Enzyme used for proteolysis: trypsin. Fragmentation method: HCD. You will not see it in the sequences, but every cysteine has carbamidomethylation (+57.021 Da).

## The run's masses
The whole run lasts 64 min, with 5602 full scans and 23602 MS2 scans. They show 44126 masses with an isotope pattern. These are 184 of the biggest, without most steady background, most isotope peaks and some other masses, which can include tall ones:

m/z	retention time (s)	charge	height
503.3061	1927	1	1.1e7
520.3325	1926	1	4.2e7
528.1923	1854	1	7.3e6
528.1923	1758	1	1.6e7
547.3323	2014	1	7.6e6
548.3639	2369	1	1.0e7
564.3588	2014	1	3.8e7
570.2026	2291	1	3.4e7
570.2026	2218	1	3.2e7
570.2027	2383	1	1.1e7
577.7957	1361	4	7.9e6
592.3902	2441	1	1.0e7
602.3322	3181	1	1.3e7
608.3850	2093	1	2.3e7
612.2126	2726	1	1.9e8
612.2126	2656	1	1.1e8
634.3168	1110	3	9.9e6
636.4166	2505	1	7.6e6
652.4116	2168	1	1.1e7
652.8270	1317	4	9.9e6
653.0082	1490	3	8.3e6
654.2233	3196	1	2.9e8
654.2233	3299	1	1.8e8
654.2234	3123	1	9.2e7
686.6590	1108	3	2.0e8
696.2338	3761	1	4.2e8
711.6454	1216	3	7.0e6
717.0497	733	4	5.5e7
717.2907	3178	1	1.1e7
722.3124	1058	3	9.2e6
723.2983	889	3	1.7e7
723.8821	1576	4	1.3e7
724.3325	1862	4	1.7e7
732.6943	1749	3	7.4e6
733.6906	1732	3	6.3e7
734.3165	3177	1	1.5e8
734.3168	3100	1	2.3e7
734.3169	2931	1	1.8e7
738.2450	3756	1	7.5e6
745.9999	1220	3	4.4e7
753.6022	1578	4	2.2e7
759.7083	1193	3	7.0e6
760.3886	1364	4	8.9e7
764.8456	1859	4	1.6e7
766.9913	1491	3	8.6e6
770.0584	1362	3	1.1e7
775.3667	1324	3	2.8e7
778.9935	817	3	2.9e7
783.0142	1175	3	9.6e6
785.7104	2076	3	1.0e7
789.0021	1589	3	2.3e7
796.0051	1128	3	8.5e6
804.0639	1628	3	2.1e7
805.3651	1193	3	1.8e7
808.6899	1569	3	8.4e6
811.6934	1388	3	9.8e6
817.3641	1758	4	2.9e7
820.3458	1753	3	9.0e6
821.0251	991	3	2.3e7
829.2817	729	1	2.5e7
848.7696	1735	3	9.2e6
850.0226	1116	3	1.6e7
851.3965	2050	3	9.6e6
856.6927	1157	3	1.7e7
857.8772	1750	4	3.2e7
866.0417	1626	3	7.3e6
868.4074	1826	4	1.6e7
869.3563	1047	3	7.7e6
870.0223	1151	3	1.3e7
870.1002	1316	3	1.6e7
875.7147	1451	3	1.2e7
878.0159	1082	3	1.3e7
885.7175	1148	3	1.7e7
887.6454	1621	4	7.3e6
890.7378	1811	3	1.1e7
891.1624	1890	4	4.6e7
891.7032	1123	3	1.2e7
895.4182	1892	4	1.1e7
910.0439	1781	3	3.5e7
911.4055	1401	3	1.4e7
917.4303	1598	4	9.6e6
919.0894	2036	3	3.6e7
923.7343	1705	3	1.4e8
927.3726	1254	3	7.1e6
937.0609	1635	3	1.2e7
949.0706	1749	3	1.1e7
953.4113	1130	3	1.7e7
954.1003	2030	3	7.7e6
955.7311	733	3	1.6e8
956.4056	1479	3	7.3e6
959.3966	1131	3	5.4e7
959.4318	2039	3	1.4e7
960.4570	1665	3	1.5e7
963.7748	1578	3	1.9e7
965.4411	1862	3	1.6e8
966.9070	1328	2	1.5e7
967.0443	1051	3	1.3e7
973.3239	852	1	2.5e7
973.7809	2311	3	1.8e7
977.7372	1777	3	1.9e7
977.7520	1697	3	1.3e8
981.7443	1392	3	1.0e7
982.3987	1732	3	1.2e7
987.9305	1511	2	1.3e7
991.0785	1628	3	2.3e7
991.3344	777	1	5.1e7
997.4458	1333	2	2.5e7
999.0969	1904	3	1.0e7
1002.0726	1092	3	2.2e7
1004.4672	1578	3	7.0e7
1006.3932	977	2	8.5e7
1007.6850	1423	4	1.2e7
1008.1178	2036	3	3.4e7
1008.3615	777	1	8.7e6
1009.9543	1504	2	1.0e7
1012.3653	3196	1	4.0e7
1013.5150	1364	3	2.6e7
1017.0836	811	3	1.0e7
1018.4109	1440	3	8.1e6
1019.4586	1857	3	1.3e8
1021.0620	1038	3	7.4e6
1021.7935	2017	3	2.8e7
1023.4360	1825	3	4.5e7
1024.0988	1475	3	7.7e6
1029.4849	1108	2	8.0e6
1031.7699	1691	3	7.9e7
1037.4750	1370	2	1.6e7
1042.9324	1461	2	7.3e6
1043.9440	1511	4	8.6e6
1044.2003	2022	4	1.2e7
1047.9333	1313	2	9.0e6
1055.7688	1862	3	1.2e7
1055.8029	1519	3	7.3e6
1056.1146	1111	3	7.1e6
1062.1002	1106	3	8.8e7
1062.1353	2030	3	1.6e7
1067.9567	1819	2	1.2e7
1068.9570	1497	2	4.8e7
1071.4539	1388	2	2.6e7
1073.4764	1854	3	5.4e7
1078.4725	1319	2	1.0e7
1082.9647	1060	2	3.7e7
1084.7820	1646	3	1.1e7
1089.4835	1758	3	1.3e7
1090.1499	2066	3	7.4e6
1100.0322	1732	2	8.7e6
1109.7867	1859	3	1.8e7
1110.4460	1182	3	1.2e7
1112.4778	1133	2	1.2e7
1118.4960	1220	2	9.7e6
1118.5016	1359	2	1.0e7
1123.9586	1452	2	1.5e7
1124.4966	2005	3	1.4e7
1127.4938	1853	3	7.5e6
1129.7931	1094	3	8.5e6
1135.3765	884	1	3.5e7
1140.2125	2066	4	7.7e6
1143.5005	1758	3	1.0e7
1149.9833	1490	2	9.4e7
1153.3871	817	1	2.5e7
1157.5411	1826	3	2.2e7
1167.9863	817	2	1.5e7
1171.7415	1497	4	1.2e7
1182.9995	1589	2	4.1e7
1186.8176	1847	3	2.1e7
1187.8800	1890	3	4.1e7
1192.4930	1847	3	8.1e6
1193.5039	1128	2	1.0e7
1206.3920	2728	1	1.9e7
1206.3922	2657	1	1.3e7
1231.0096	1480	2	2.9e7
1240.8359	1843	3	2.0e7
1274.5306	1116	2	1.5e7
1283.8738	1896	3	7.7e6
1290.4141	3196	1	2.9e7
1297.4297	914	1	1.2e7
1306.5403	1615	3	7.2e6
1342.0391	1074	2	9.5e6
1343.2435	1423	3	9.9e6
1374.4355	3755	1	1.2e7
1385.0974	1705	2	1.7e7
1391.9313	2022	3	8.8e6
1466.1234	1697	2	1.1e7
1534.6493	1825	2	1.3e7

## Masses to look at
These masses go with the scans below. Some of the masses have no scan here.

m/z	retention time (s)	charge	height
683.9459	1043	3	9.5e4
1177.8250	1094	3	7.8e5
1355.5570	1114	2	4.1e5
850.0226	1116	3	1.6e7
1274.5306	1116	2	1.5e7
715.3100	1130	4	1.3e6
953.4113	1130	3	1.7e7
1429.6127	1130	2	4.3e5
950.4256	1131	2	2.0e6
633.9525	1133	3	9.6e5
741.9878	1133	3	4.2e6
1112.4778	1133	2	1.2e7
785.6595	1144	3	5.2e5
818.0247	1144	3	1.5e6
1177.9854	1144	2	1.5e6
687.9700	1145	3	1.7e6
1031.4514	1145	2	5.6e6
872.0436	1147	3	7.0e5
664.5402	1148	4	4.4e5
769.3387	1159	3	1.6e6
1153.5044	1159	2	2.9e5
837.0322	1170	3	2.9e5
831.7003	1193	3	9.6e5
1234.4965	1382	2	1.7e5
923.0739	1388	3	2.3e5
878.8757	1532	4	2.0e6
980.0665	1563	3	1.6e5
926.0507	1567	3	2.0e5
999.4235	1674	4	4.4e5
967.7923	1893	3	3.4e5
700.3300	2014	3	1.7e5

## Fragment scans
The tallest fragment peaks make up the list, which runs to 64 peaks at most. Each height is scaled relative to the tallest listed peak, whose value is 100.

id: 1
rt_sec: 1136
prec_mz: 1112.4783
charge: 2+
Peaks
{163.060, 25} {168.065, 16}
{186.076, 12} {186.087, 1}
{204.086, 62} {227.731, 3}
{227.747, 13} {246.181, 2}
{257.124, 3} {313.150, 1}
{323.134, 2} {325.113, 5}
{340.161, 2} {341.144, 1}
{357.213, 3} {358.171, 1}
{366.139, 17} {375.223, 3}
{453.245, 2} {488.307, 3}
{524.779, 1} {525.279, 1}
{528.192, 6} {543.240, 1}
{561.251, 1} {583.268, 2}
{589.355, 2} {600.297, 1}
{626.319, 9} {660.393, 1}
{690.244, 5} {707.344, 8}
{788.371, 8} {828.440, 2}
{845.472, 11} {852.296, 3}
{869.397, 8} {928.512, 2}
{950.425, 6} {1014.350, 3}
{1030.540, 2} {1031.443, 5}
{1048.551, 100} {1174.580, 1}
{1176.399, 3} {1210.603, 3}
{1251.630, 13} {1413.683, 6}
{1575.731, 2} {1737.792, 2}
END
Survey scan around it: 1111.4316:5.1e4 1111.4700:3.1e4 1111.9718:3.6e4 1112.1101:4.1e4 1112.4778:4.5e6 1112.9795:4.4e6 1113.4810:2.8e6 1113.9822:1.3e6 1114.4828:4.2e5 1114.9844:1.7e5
Peak annotations: y2 at 246.181 | y3 at 375.223 | y4 at 488.307 | y5 at 589.355 | y6 at 660.393 | b2 at 186.087 | b3 at 257.124 | b4 at 358.171 | b6 at 600.297 | y3-H2O at 357.213 | b4-H2O at 340.161 | b4-NH3 at 341.144 | b5-H2O at 453.245 | b6-NH3 at 583.268 | oxonium HexNAc-2H2O at 168.065 | oxonium HexNAc-H2O at 186.076 | oxonium HexNAc at 204.086 | oxonium HexHexNAc at 366.139 | Y1^2+ at 524.779 | oxonium Hex2HexNAc at 528.192 | Y2^2+ at 626.319 | Y3^2+ at 707.344 | Y4^2+ at 788.371 | Y0 at 845.472 | Y5^2+ at 869.397 | Y1 at 1048.551 | Y2 at 1251.630 | Y3 at 1413.683 | Y4 at 1575.731 | Y5 at 1737.792 | Y1^2+ M+1 at 525.279
First choice: AN(HexNAc2Hex6)ATIEVK - 90%

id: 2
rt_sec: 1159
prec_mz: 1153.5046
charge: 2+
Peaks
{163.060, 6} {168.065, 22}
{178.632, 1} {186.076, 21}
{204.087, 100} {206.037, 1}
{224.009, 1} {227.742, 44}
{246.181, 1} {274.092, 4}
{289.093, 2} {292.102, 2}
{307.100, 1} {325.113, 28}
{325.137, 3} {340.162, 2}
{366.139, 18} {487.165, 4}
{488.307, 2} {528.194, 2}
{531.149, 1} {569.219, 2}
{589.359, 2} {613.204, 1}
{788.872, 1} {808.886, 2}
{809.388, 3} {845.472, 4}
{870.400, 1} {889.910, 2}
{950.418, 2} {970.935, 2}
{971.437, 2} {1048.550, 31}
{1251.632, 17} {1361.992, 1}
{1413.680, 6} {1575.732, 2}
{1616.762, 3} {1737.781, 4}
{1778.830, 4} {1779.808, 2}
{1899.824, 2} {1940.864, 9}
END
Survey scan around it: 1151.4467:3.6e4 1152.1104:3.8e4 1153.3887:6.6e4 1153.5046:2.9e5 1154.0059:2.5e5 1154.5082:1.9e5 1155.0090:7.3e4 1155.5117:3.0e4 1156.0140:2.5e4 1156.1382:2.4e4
Peak annotations: y2 at 246.181 | y4 at 488.307 | y5 at 589.359 | b4-H2O at 340.162 | oxonium HexNAc-2H2O at 168.065 | oxonium HexNAc-H2O at 186.076 | oxonium HexNAc at 204.087 | oxonium HexHexNAc at 366.139 | oxonium Hex2HexNAc at 528.194 | Y0 at 845.472 | Y1 at 1048.550 | Y2 at 1251.632 | Y3 at 1413.680 | Y4 at 1575.732 | Y5 at 1737.781
First choice: ANATIEVK plus an N-glycan near 1461 Da; its composition is open - 90%

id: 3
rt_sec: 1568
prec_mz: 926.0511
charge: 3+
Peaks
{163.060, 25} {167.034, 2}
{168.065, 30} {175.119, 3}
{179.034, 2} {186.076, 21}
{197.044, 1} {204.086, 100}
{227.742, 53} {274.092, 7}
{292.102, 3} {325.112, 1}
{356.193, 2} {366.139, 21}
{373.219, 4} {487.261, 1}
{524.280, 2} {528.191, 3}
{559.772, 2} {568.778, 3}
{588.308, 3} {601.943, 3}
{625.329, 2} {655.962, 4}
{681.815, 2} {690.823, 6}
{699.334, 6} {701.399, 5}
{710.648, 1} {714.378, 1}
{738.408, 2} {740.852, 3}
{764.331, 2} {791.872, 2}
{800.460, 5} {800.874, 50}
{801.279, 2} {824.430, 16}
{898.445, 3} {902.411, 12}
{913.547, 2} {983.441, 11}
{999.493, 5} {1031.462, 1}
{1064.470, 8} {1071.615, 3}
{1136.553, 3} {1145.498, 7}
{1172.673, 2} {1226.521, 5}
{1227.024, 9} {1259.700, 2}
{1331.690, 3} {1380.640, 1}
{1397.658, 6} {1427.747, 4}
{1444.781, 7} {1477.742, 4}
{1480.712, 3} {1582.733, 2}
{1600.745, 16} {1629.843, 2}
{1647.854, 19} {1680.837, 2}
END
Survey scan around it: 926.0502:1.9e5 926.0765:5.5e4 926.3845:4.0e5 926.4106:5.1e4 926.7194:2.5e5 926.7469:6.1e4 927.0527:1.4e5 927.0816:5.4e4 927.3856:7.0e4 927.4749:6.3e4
Peak annotations: y1 at 175.119 | y4 at 524.280 | y5 at 625.329 | y6 at 738.408 | y7 at 898.445 | y8 at 999.493 | y9 at 1136.553 | y9^2+ at 568.778 | y9-H2O^2+ at 559.772 | oxonium HexNAc-2H2O at 168.065 | oxonium HexNAc-H2O at 186.076 | oxonium HexNAc at 204.086 | oxonium HexHexNAc at 366.139 | oxonium Hex2HexNAc at 528.191 | Y2^3+ at 601.943 | Y3^3+ at 655.962 | Y0^2+ at 699.334 | Y1^2+ at 800.874 | Y2^2+ at 902.411 | Y3^2+ at 983.441 | Y4^2+ at 1064.470 | Y5^2+ at 1145.498 | Y0 at 1397.658 | Y1 at 1600.745
First choice: FNHTCLTFTTR, glycosylated (about 1378 Da of glycan, composition uncertain) - 90%

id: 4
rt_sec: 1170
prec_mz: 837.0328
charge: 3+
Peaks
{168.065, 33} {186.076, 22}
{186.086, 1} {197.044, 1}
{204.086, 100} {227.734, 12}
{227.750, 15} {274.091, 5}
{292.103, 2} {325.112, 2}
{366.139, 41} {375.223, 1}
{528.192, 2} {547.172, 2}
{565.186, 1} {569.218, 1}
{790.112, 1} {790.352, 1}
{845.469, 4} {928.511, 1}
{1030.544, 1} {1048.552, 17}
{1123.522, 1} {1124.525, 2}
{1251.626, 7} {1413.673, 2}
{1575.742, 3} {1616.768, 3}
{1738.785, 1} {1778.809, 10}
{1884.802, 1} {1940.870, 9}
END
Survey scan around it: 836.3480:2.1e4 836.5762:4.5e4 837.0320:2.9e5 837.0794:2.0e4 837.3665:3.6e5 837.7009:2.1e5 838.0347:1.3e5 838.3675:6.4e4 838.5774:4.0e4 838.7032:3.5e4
Peak annotations: y3 at 375.223 | b2 at 186.086 | oxonium HexNAc-2H2O at 168.065 | oxonium HexNAc-H2O at 186.076 | oxonium HexNAc at 204.086 | oxonium HexHexNAc at 366.139 | oxonium Hex2HexNAc at 528.192 | Y0 at 845.469 | Y1 at 1048.552 | Y2 at 1251.626 | Y3 at 1413.673 | Y4 at 1575.742
First choice: ANATIEVK carrying about 1664 Da of N-glycan of unsettled composition - 90%

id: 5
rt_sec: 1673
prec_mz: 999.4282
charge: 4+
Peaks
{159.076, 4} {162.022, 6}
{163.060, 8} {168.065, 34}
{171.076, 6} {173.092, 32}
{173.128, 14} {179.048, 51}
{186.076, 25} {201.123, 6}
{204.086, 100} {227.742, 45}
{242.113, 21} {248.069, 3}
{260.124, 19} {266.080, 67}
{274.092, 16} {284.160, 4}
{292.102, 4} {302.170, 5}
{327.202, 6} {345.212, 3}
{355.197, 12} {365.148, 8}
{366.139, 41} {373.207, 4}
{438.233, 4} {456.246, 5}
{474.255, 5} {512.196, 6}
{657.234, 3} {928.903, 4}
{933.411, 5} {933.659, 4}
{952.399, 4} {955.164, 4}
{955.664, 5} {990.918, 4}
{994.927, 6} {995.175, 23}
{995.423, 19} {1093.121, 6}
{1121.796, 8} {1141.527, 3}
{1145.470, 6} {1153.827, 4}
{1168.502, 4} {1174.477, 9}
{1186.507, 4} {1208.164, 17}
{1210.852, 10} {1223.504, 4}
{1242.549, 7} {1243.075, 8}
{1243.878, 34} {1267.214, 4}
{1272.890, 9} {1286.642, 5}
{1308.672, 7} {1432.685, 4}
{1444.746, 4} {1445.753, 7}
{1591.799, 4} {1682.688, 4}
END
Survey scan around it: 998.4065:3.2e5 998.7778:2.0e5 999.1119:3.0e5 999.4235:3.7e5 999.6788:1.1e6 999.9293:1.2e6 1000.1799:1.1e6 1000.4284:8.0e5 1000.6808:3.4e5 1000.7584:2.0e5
Peak annotations: y1 at 179.048 | y2 at 266.080 | y3 at 365.148 | y31^3+ at 1121.796 | y32^3+ at 1145.470 | y33^3+ at 1174.477 | y34^3+ at 1208.164 | b2 at 173.092 | b3 at 260.124 | b4 at 373.207 | b5 at 474.255 | b35^3+ at 1210.852 | b36^3+ at 1243.878 | b37^3+ at 1272.890 | y2-H2O at 248.069 | y10-H2O at 1186.507 | b3-H2O at 242.113 | b4-H2O at 355.197 | b5-H2O at 456.246 | a4 at 345.212 | precursor-H2O^4+ at 994.927 | precursor-NH3^4+ at 995.175 | AS internal at 159.076 | SL-CO internal at 173.128 | SL internal at 201.123 | SLT-H2O internal at 284.160 | SLT internal at 302.170 | precursor-NH3^4+ M+1 at 995.423
First choice: TASLTSASSVDGSRPQPCTHSDSSEGMGQVNHTMEVSC - 60%; none of these - 40%

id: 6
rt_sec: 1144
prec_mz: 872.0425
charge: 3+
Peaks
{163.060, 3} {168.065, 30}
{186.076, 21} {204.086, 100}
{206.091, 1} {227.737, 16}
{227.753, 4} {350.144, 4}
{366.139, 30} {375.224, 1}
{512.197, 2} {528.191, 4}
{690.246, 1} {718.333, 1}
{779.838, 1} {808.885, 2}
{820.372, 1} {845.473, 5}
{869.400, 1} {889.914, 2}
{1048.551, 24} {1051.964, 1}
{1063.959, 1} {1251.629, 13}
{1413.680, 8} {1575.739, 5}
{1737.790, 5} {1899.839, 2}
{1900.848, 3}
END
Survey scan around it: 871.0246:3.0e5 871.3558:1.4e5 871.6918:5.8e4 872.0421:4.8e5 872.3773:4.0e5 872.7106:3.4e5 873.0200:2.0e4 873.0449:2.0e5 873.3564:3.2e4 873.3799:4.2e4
Peak annotations: no assignments
First choice: unknown

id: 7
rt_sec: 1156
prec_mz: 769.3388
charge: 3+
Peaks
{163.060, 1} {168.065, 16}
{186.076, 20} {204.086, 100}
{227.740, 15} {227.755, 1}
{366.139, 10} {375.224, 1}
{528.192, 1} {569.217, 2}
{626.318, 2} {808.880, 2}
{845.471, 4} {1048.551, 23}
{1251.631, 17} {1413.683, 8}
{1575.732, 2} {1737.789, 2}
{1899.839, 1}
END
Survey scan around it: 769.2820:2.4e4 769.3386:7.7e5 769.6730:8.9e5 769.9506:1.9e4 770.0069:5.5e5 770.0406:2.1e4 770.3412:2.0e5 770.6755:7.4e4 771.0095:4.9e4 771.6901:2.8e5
Peak annotations: no assignments
First choice: no reliable match

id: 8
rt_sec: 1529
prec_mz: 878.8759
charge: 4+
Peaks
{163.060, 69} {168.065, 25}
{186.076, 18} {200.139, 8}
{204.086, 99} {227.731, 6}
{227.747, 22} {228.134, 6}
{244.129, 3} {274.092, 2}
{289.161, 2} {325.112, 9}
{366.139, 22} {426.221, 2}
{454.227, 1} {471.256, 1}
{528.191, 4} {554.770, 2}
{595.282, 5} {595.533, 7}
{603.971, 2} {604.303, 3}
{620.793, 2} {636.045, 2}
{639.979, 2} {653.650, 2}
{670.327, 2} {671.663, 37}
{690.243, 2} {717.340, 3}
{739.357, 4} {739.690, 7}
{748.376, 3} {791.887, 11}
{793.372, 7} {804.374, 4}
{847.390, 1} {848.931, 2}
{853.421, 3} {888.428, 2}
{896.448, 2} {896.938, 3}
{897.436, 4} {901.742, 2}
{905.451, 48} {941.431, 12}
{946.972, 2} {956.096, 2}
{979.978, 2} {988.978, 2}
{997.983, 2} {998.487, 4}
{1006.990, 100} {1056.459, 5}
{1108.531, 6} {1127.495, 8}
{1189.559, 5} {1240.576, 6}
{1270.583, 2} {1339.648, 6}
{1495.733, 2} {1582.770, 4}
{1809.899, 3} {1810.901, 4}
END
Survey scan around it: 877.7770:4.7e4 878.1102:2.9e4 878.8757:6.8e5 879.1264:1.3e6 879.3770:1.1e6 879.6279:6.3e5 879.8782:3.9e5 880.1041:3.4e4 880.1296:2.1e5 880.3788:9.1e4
Peak annotations: y2 at 289.161 | y3 at 426.221 | y6 at 717.340 | y7 at 804.374 | y8 at 941.431 | y9 at 1056.459 | y10 at 1127.495 | y11 at 1240.576 | y11^2+ at 620.793 | y12 at 1339.648 | y12^2+ at 670.327 | y14 at 1495.733 | y14^2+ at 748.376 | y15 at 1582.770 | y15^2+ at 791.887 | b2 at 228.134 | b5 at 471.256 | b5-NH3 at 454.227 | a2 at 200.139 | oxonium HexNAc-2H2O at 168.065 | oxonium HexNAc-H2O at 186.076 | oxonium HexNAc at 204.086 | oxonium HexHexNAc at 366.139 | oxonium Hex2HexNAc at 528.191 | Y2^4+ at 554.770 | Y3^4+ at 595.282 | Y0^3+ at 603.971 | Y1^3+ at 671.663 | Y3^3+ at 793.372 | Y4^3+ at 847.390 | Y0^2+ at 905.451 | Y1^2+ at 1006.990 | Y2^2+ at 1108.531 | Y3^2+ at 1189.559 | Y4^2+ at 1270.583 | Y0 at 1809.899 | SGV internal at 244.129 | Y3^4+ M+1 at 595.533 | Y0^3+ M+1 at 604.303 | Y0 M+1 at 1810.901
First choice: NISGVVLADHSGSFHNR with an N-glycan of about 1703 Da, composition not settled - 90%

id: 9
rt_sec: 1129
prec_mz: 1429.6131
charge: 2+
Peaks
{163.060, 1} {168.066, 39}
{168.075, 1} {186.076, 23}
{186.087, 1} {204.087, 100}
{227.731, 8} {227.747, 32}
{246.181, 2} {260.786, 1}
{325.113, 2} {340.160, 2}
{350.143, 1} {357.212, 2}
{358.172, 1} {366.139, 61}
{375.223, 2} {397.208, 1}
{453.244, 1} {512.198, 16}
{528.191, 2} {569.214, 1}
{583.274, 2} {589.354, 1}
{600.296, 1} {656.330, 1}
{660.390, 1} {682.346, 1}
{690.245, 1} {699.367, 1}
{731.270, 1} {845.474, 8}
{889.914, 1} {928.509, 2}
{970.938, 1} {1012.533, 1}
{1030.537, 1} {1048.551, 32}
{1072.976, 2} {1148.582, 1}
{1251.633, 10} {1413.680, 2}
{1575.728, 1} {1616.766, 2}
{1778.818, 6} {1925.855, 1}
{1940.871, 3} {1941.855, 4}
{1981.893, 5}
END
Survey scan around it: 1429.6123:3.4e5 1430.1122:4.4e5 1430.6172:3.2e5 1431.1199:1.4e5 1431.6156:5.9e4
Peak annotations: y2 at 246.181 | y3 at 375.223 | y5 at 589.354 | y6 at 660.390 | b2 at 186.087 | b4 at 358.172 | b6 at 600.296 | b7 at 699.367 | y3-H2O at 357.212 | b2-H2O at 168.075 | b4-H2O at 340.160 | b5-H2O at 453.244 | b6-NH3 at 583.274 | b7-NH3 at 682.346 | oxonium HexNAc-2H2O at 168.066 | oxonium HexNAc-H2O at 186.076 | oxonium HexNAc at 204.087 | oxonium HexHexNAc at 366.139 | oxonium HexHexNAcFuc at 512.198 | oxonium Hex2HexNAc at 528.191 | Y0 at 845.474 | Y1 at 1048.551 | Y2 at 1251.633 | Y3 at 1413.680 | Y4 at 1575.728
First choice: AN(HexNAc6Hex4Fuc1)ATIEVK - 90%

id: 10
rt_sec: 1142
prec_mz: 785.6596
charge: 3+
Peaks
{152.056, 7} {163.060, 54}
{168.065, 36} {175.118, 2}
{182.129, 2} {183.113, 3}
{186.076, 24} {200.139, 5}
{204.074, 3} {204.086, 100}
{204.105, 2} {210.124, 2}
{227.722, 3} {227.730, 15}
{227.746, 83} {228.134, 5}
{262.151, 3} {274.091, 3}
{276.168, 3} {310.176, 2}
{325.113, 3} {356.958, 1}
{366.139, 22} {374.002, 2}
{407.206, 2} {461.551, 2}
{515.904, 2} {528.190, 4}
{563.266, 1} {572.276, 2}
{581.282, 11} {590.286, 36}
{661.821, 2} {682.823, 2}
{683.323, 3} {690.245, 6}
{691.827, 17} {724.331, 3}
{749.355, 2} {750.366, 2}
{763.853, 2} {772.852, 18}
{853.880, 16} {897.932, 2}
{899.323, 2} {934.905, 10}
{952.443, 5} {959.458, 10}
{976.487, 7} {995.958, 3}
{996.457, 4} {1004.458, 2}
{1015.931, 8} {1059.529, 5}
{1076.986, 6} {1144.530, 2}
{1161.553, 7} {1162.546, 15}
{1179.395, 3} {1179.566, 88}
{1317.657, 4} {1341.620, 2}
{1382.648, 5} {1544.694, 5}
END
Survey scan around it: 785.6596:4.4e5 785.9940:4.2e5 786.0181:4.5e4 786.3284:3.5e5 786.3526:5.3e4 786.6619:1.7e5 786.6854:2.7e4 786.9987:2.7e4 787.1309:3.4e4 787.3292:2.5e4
Peak annotations: y1 at 175.118 | y2 at 276.168 | y3 at 407.206 | y3^2+ at 204.105 | y6 at 749.355 | b2 at 228.134 | b2-H2O at 210.124 | b3-NH3 at 310.176 | b6-H2O at 683.323 | a2 at 200.139 | oxonium HexNAc-2H2O at 168.065 | oxonium HexNAc-H2O at 186.076 | oxonium HexNAc at 204.086 | oxonium HexHexNAc at 366.139 | Y2^3+ at 461.551 | oxonium Hex2HexNAc at 528.190 | Y1^2+ at 590.286 | Y2^2+ at 691.827 | Y3^2+ at 772.852 | Y4^2+ at 853.880 | Y5^2+ at 934.905 | Y0 at 976.487 | Y1 at 1179.566 | Y2 at 1382.648 | Y3 at 1544.694
First choice: QVVEN(HexNAc2Hex6)MTR - 90%

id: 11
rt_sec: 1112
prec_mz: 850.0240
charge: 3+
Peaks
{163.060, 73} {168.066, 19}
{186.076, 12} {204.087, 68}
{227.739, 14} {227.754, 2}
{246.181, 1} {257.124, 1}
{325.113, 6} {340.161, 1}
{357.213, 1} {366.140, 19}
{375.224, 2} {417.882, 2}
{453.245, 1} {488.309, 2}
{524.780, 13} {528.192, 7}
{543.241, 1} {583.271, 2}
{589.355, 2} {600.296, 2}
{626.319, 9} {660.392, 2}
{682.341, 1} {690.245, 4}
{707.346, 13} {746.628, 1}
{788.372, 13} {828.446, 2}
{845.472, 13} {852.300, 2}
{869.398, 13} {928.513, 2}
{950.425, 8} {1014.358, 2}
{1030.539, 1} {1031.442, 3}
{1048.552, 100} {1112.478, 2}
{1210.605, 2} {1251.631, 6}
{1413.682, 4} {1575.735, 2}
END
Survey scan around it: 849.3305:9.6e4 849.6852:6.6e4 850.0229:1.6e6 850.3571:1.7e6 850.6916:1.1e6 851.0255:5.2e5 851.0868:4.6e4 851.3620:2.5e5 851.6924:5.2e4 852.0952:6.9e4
Peak annotations: y2 at 246.181 | y3 at 375.224 | y4 at 488.309 | y5 at 589.355 | y6 at 660.392 | b3 at 257.124 | b6 at 600.296 | y3-H2O at 357.213 | b4-H2O at 340.161 | b5-H2O at 453.245 | b6-NH3 at 583.271 | b7-NH3 at 682.341 | oxonium HexNAc-2H2O at 168.066 | oxonium HexNAc-H2O at 186.076 | oxonium HexNAc at 204.087 | oxonium HexHexNAc at 366.140 | Y2^3+ at 417.882 | Y1^2+ at 524.780 | oxonium Hex2HexNAc at 528.192 | Y2^2+ at 626.319 | Y3^2+ at 707.346 | Y4^2+ at 788.372 | Y0 at 845.472 | Y5^2+ at 869.398 | Y1 at 1048.552 | Y2 at 1251.631 | Y3 at 1413.682 | Y4 at 1575.735
First choice: AN(HexNAc2Hex8)ATIEVK - 90%

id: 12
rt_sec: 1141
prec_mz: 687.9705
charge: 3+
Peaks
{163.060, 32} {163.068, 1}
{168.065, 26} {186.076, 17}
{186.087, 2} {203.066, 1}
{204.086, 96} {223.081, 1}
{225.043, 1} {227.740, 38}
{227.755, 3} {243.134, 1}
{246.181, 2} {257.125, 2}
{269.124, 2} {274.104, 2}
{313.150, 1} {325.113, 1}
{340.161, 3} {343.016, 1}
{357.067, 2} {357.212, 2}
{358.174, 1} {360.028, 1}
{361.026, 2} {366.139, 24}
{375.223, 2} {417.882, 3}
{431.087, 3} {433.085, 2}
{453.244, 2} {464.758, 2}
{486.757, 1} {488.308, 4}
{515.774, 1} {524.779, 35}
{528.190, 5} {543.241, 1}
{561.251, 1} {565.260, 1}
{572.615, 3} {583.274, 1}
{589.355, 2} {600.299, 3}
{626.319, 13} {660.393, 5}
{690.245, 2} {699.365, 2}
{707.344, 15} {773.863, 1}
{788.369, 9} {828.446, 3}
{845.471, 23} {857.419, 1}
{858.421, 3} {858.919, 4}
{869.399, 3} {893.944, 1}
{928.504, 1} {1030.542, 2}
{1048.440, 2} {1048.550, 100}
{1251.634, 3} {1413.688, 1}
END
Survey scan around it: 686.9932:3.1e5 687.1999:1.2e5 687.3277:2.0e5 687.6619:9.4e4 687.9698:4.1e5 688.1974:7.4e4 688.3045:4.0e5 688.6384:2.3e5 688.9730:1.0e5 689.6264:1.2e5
Peak annotations: y2 at 246.181 | y3 at 375.223 | y4 at 488.308 | y5 at 589.355 | y6 at 660.393 | b2 at 186.087 | b3 at 257.125 | b4 at 358.174 | b6 at 600.299 | b7 at 699.365 | y3-H2O at 357.212 | b4-H2O at 340.161 | b5-H2O at 453.244 | b6-NH3 at 583.274 | oxonium HexNAc-2H2O at 168.065 | oxonium HexNAc-H2O at 186.076 | oxonium HexNAc at 204.086 | oxonium HexHexNAc at 366.139 | Y2^3+ at 417.882 | Y1^2+ at 524.779 | oxonium Hex2HexNAc at 528.190 | Y2^2+ at 626.319 | Y3^2+ at 707.344 | Y4^2+ at 788.369 | Y0 at 845.471 | Y5^2+ at 869.399 | Y1 at 1048.550 | Y2 at 1251.634 | Y3 at 1413.688 | IE internal at 243.134
First choice: AN(HexNAc2Hex5)ATIEVK - 90%

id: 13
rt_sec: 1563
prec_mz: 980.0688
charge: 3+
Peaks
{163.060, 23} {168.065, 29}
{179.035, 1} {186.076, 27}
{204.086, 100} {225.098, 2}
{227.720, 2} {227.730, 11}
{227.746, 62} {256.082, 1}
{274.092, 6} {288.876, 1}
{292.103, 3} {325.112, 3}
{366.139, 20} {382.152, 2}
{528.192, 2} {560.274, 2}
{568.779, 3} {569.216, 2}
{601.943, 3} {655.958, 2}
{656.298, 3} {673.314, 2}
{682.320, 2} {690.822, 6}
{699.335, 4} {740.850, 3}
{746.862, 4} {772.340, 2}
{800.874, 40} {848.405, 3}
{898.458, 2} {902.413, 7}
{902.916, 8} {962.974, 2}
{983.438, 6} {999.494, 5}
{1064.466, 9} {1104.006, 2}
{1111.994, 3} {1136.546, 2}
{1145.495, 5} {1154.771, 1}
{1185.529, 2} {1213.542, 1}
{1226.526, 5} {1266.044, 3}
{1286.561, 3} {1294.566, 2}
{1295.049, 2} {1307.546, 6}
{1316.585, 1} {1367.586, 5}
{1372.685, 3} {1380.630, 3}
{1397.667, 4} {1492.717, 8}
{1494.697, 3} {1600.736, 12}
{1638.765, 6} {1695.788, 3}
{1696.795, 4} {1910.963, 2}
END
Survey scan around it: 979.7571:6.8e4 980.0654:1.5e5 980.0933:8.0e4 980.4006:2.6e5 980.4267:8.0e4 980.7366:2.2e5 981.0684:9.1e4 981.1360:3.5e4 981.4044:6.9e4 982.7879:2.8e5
Peak annotations: y7 at 898.458 | y8 at 999.494 | y9 at 1136.546 | y9^2+ at 568.779 | y9-NH3^2+ at 560.274 | b3-NH3 at 382.152 | oxonium HexNAc-2H2O at 168.065 | oxonium HexNAc-H2O at 186.076 | oxonium HexNAc at 204.086 | oxonium HexHexNAc at 366.139 | oxonium Hex2HexNAc at 528.192 | Y2^3+ at 601.943 | Y3^3+ at 655.958 | Y0^2+ at 699.335 | Y1^2+ at 800.874 | Y2^2+ at 902.413 | Y3^2+ at 983.438 | Y4^2+ at 1064.466 | Y5^2+ at 1145.495 | Y0 at 1397.667 | Y1 at 1600.736 | Y3^3+ M+1 at 656.298 | Y2^2+ M+1 at 902.916
First choice: FNHTCLTFTTR carrying about 1541 Da of N-glycan of unsettled composition - 90%

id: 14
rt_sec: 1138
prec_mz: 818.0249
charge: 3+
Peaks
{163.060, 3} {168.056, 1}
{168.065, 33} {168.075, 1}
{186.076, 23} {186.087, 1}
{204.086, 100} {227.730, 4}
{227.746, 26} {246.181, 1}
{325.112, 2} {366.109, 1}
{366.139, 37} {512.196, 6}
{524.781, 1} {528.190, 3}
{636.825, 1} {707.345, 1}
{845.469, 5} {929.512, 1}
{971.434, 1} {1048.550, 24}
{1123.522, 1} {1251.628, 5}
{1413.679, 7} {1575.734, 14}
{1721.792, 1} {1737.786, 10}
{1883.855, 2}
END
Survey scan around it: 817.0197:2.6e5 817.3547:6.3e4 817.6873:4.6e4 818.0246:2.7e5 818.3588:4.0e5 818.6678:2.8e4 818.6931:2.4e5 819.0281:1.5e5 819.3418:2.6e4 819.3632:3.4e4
Peak annotations: y2 at 246.181 | b2 at 186.087 | b2-H2O at 168.075 | oxonium HexNAc-2H2O at 168.065 | oxonium HexNAc-H2O at 186.076 | oxonium HexNAc at 204.086 | oxonium HexHexNAc at 366.139 | oxonium HexHexNAcFuc at 512.196 | Y1^2+ at 524.781 | oxonium Hex2HexNAc at 528.190 | Y3^2+ at 707.345 | Y0 at 845.469 | Y1 at 1048.550 | Y2 at 1251.628 | Y3 at 1413.679 | Y4 at 1575.734 | Y5 at 1737.786
First choice: AN(HexNAc4Hex4Fuc1)ATIEVK - 90%

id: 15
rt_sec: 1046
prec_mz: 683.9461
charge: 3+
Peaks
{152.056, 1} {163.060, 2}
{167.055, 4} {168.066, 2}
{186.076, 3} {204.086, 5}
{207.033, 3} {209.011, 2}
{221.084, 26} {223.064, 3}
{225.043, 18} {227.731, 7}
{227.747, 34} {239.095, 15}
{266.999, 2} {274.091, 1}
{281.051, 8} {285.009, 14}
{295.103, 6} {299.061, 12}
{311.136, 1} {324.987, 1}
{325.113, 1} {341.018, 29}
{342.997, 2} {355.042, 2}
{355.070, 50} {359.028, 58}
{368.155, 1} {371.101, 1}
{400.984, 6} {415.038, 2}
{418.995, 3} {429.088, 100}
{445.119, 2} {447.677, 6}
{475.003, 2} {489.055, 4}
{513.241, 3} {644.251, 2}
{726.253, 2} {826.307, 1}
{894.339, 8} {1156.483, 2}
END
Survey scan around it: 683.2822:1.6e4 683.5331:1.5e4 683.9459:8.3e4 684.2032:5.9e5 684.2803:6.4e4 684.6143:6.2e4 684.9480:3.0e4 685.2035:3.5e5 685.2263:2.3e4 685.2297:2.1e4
Peak annotations: y6 at 726.253 | y8 at 894.339 | y8^2+ at 447.677 | b5 at 513.241 | b12 at 1156.483 | b3-NH3 at 311.136 | b4-NH3 at 368.155
First choice: QQAGQPSSEGGEPAGDCCSK - 60%; none of these - 40%

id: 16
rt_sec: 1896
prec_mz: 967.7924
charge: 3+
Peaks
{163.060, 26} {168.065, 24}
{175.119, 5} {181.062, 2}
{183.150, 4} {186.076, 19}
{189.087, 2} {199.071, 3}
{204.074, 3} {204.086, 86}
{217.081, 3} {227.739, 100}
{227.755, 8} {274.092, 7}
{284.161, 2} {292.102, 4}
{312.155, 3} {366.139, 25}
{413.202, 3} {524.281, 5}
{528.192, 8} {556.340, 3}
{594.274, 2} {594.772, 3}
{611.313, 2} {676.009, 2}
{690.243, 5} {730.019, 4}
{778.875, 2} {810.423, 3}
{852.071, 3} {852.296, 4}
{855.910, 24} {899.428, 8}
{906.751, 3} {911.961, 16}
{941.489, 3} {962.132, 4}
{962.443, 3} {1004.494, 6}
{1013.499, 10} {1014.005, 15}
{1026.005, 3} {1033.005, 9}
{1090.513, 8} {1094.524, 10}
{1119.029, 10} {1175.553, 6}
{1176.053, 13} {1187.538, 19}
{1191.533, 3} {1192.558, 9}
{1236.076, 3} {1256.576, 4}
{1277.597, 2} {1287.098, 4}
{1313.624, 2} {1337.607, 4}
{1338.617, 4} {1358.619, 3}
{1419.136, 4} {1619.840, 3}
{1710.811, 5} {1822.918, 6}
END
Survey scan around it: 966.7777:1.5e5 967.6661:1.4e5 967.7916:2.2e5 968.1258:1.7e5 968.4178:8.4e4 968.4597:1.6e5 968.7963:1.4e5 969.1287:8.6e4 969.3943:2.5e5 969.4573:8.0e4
Peak annotations: y1 at 175.119 | y15 at 1187.538 | y19^2+ at 778.875 | y21 at 1710.811 | y21^2+ at 855.910 | y22^2+ at 899.428 | y24^2+ at 1004.494 | y25^2+ at 1033.005 | y26^2+ at 1090.513 | y27^2+ at 1119.029 | y28^2+ at 1192.558 | y29^2+ at 1236.076 | b2 at 217.081 | y30-H2O^2+ at 1277.597 | b2-H2O at 199.071 | b3-H2O at 312.155 | b4-H2O at 413.202 | a2 at 189.087 | PGGPSK internal at 524.281
First choice: ESLTSFGN(deam)GPLSPGGPSKPGGGGGGPGSGSTSR - 90%

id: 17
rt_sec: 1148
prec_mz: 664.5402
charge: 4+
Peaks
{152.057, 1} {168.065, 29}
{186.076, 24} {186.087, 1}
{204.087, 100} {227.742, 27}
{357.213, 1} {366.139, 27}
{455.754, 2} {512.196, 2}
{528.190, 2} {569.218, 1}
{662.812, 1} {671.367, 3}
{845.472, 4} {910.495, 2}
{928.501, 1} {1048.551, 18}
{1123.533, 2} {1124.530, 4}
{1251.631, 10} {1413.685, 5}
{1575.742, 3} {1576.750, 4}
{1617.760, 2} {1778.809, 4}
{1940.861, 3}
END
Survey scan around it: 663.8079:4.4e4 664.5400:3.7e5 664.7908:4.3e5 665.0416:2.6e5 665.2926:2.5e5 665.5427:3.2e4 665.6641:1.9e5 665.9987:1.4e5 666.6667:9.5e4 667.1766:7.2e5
Peak annotations: no assignments
First choice: no peptide assigned

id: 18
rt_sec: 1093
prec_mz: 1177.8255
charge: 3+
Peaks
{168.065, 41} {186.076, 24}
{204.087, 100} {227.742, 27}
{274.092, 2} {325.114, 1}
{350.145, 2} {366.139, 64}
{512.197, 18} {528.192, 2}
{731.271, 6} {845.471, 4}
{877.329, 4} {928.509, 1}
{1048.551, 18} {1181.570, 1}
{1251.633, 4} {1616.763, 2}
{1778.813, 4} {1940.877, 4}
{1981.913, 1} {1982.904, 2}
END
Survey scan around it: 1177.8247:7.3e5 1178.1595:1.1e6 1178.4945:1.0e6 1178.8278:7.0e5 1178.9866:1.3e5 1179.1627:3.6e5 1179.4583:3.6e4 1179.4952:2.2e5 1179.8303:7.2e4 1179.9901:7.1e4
Peak annotations: no assignments
First choice: no confident match

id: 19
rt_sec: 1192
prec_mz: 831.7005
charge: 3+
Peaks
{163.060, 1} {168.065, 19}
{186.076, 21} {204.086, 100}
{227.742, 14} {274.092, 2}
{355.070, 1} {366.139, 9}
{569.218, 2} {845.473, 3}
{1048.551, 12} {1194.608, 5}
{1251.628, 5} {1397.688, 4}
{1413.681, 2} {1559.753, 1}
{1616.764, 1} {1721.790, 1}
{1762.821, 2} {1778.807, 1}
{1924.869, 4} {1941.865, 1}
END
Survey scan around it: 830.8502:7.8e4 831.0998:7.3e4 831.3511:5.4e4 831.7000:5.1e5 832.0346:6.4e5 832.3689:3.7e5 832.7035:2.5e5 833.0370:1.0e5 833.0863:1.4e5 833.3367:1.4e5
Peak annotations: no assignments
First choice: unidentified

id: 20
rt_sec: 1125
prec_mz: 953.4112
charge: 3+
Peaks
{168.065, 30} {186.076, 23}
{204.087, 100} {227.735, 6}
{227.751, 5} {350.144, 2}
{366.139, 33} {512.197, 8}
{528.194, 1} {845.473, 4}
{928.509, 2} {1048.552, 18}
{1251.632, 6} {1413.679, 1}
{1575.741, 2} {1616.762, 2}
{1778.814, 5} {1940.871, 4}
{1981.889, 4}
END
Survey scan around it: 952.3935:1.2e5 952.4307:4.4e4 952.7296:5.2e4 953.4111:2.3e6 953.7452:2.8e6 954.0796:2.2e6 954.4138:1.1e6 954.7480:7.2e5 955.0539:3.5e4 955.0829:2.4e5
Peak annotations: no assignments
First choice: unidentified

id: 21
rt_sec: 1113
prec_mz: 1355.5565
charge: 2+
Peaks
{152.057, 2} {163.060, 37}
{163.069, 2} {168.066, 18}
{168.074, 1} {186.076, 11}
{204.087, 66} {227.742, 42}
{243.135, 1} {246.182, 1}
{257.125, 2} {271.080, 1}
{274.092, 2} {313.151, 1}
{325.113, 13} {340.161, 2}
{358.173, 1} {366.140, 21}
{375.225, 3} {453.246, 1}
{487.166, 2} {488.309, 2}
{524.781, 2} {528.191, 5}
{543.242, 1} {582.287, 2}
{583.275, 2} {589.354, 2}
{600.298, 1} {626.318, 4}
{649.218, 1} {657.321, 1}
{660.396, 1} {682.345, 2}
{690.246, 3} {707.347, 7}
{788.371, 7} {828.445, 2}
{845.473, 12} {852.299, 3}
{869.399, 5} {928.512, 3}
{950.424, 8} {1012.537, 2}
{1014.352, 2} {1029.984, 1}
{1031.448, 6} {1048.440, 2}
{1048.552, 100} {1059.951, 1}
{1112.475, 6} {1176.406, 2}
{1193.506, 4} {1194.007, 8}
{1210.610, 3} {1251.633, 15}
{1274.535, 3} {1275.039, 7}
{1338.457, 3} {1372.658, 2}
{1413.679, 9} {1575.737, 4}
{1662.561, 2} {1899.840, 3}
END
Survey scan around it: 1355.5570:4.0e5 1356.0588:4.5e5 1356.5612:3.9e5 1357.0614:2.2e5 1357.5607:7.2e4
Peak annotations: y2 at 246.182 | y3 at 375.225 | y4 at 488.309 | y5 at 589.354 | y6 at 660.396 | b3 at 257.125 | b4 at 358.173 | b6 at 600.298 | b4-H2O at 340.161 | b5-H2O at 453.246 | b6-H2O at 582.287 | b6-NH3 at 583.275 | b7-NH3 at 682.345 | oxonium HexNAc-2H2O at 168.066 | oxonium HexNAc-H2O at 186.076 | oxonium HexNAc at 204.087 | oxonium HexHexNAc at 366.140 | Y1^2+ at 524.781 | oxonium Hex2HexNAc at 528.191 | Y2^2+ at 626.318 | Y3^2+ at 707.347 | Y4^2+ at 788.371 | Y0 at 845.473 | Y5^2+ at 869.399 | Y1 at 1048.552 | Y2 at 1251.633 | Y3 at 1413.679 | Y4 at 1575.737 | IE internal at 243.135
First choice: AN(HexNAc2Hex9)ATIEVK - 90%

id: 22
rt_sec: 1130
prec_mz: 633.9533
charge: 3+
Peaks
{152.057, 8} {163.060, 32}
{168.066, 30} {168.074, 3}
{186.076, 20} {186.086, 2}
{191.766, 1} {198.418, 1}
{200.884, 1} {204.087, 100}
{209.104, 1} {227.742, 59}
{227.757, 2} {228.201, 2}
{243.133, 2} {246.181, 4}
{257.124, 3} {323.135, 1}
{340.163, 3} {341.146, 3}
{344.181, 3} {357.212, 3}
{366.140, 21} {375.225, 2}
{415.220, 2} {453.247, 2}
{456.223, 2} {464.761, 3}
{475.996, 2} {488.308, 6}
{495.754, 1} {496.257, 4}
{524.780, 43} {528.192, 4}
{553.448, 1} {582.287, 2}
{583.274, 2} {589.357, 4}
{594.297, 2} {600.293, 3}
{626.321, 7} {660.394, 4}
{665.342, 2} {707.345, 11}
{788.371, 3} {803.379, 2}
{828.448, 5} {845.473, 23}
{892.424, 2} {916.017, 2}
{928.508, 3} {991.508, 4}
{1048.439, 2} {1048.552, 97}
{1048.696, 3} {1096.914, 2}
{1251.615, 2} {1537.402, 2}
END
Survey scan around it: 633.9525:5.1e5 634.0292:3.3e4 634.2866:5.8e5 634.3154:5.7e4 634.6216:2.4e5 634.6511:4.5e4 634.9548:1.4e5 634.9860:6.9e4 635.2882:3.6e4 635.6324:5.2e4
Peak annotations: y2 at 246.181 | y3 at 375.225 | y4 at 488.308 | y5 at 589.357 | y6 at 660.394 | b2 at 186.086 | b3 at 257.124 | b6 at 600.293 | y3-H2O at 357.212 | b2-H2O at 168.074 | b4-H2O at 340.163 | b4-NH3 at 341.146 | b5-H2O at 453.247 | b6-H2O at 582.287 | b6-NH3 at 583.274 | oxonium HexNAc-2H2O at 168.066 | oxonium HexNAc-H2O at 186.076 | oxonium HexNAc at 204.087 | oxonium HexHexNAc at 366.140 | Y1^2+ at 524.780 | oxonium Hex2HexNAc at 528.192 | Y2^2+ at 626.321 | Y3^2+ at 707.345 | Y4^2+ at 788.371 | Y0 at 845.473 | Y1 at 1048.552 | IE internal at 243.133 | TIE internal at 344.181 | ATIE internal at 415.220
First choice: AN(HexNAc2Hex4)ATIEVK - 90%

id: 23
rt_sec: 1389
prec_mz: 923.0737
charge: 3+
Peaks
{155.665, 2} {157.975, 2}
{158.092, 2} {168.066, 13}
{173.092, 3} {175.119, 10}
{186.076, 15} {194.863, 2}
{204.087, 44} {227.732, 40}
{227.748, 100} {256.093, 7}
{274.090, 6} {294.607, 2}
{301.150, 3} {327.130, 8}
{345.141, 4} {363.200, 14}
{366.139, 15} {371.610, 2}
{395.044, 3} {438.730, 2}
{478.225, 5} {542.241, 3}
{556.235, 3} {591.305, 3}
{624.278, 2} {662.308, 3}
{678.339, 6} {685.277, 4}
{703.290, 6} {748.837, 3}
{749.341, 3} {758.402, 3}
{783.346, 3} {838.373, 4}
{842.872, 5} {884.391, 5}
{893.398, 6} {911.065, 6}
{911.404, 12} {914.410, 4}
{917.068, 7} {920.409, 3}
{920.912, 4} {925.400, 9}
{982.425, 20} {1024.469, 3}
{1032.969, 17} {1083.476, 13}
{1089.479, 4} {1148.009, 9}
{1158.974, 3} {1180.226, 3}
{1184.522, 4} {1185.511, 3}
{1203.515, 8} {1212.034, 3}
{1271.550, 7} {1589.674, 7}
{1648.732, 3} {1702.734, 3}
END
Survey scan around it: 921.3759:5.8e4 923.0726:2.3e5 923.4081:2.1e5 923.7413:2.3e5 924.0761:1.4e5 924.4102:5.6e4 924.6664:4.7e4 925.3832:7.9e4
Peak annotations: y1 at 175.119 | y3 at 363.200 | y4 at 478.225 | y5 at 591.305 | y6 at 678.339 | y7 at 838.373 | y8 at 925.400 | y9 at 982.425 | y10 at 1083.476 | y10^2+ at 542.241 | y11 at 1184.522 | y12 at 1271.550 | y16 at 1589.674 | y17 at 1702.734 | y18^2+ at 920.409 | y20^2+ at 1032.969 | y22^2+ at 1148.009 | y23^2+ at 1212.034 | b4 at 345.141 | b7 at 703.290 | b15^2+ at 748.837 | b17^2+ at 842.872 | b18^2+ at 893.398 | y1-NH3 at 158.092 | y18-H2O^2+ at 911.404 | y23-NH3^2+ at 1203.515 | b3-H2O at 256.093 | b4-H2O at 327.130 | b6-H2O at 556.235 | b7-H2O at 685.277 | b12-H2O^2+ at 624.278 | b16-H2O^2+ at 783.346 | b18-H2O^2+ at 884.391 | precursor-H2O^3+ at 917.068 | TA internal at 173.092 | TAQ internal at 301.150 | b15^2+ M+1 at 749.341 | y18^2+ M+1 at 920.912
First choice: GDTAQTEPQHLSGSSSTTGSCSLDSTR - 99%

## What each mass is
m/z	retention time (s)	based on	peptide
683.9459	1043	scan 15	QQAGQPSSEGGEPAGDCCSK (uncertain)
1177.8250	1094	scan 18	unknown
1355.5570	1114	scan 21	AN(HexNAc2Hex9)ATIEVK
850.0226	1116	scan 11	AN(HexNAc2Hex8)ATIEVK
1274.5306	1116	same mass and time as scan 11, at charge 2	AN(HexNAc2Hex8)ATIEVK
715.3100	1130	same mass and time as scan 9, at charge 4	AN(HexNAc6Hex4Fuc1)ATIEVK
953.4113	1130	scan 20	unknown
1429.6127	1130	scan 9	AN(HexNAc6Hex4Fuc1)ATIEVK
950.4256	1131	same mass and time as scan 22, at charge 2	AN(HexNAc2Hex4)ATIEVK
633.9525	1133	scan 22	AN(HexNAc2Hex4)ATIEVK
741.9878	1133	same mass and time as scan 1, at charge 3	AN(HexNAc2Hex6)ATIEVK
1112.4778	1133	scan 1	AN(HexNAc2Hex6)ATIEVK
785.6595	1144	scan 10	QVVEN(HexNAc2Hex6)MTR
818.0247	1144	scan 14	AN(HexNAc4Hex4Fuc1)ATIEVK
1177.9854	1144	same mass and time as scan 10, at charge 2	QVVEN(HexNAc2Hex6)MTR
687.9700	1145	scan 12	AN(HexNAc2Hex5)ATIEVK
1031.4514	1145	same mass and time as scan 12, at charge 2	AN(HexNAc2Hex5)ATIEVK
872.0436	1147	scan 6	unknown
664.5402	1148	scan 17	unknown
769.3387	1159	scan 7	unknown
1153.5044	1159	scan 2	ANATIEVK with an N-glycan of about 1461 Da, composition not settled
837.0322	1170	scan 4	ANATIEVK with an N-glycan of about 1664 Da, composition not settled
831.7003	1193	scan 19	unknown
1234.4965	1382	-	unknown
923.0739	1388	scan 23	GDTAQTEPQHLSGSSSTTGSCSLDSTR
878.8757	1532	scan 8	NISGVVLADHSGSFHNR carrying about 1703 Da of N-glycan of unsettled composition
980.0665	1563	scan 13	FNHTCLTFTTR with an N-glycan of about 1541 Da, composition not settled
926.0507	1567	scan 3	FNHTCLTFTTR plus an N-glycan near 1378 Da; its composition is open
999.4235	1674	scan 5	TASLTSASSVDGSRPQPCTHSDSSEGMGQVNHTMEVSC (uncertain)
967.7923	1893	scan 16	ESLTSFGN(deam)GPLSPGGPSKPGGGGGGPGSGSTSR
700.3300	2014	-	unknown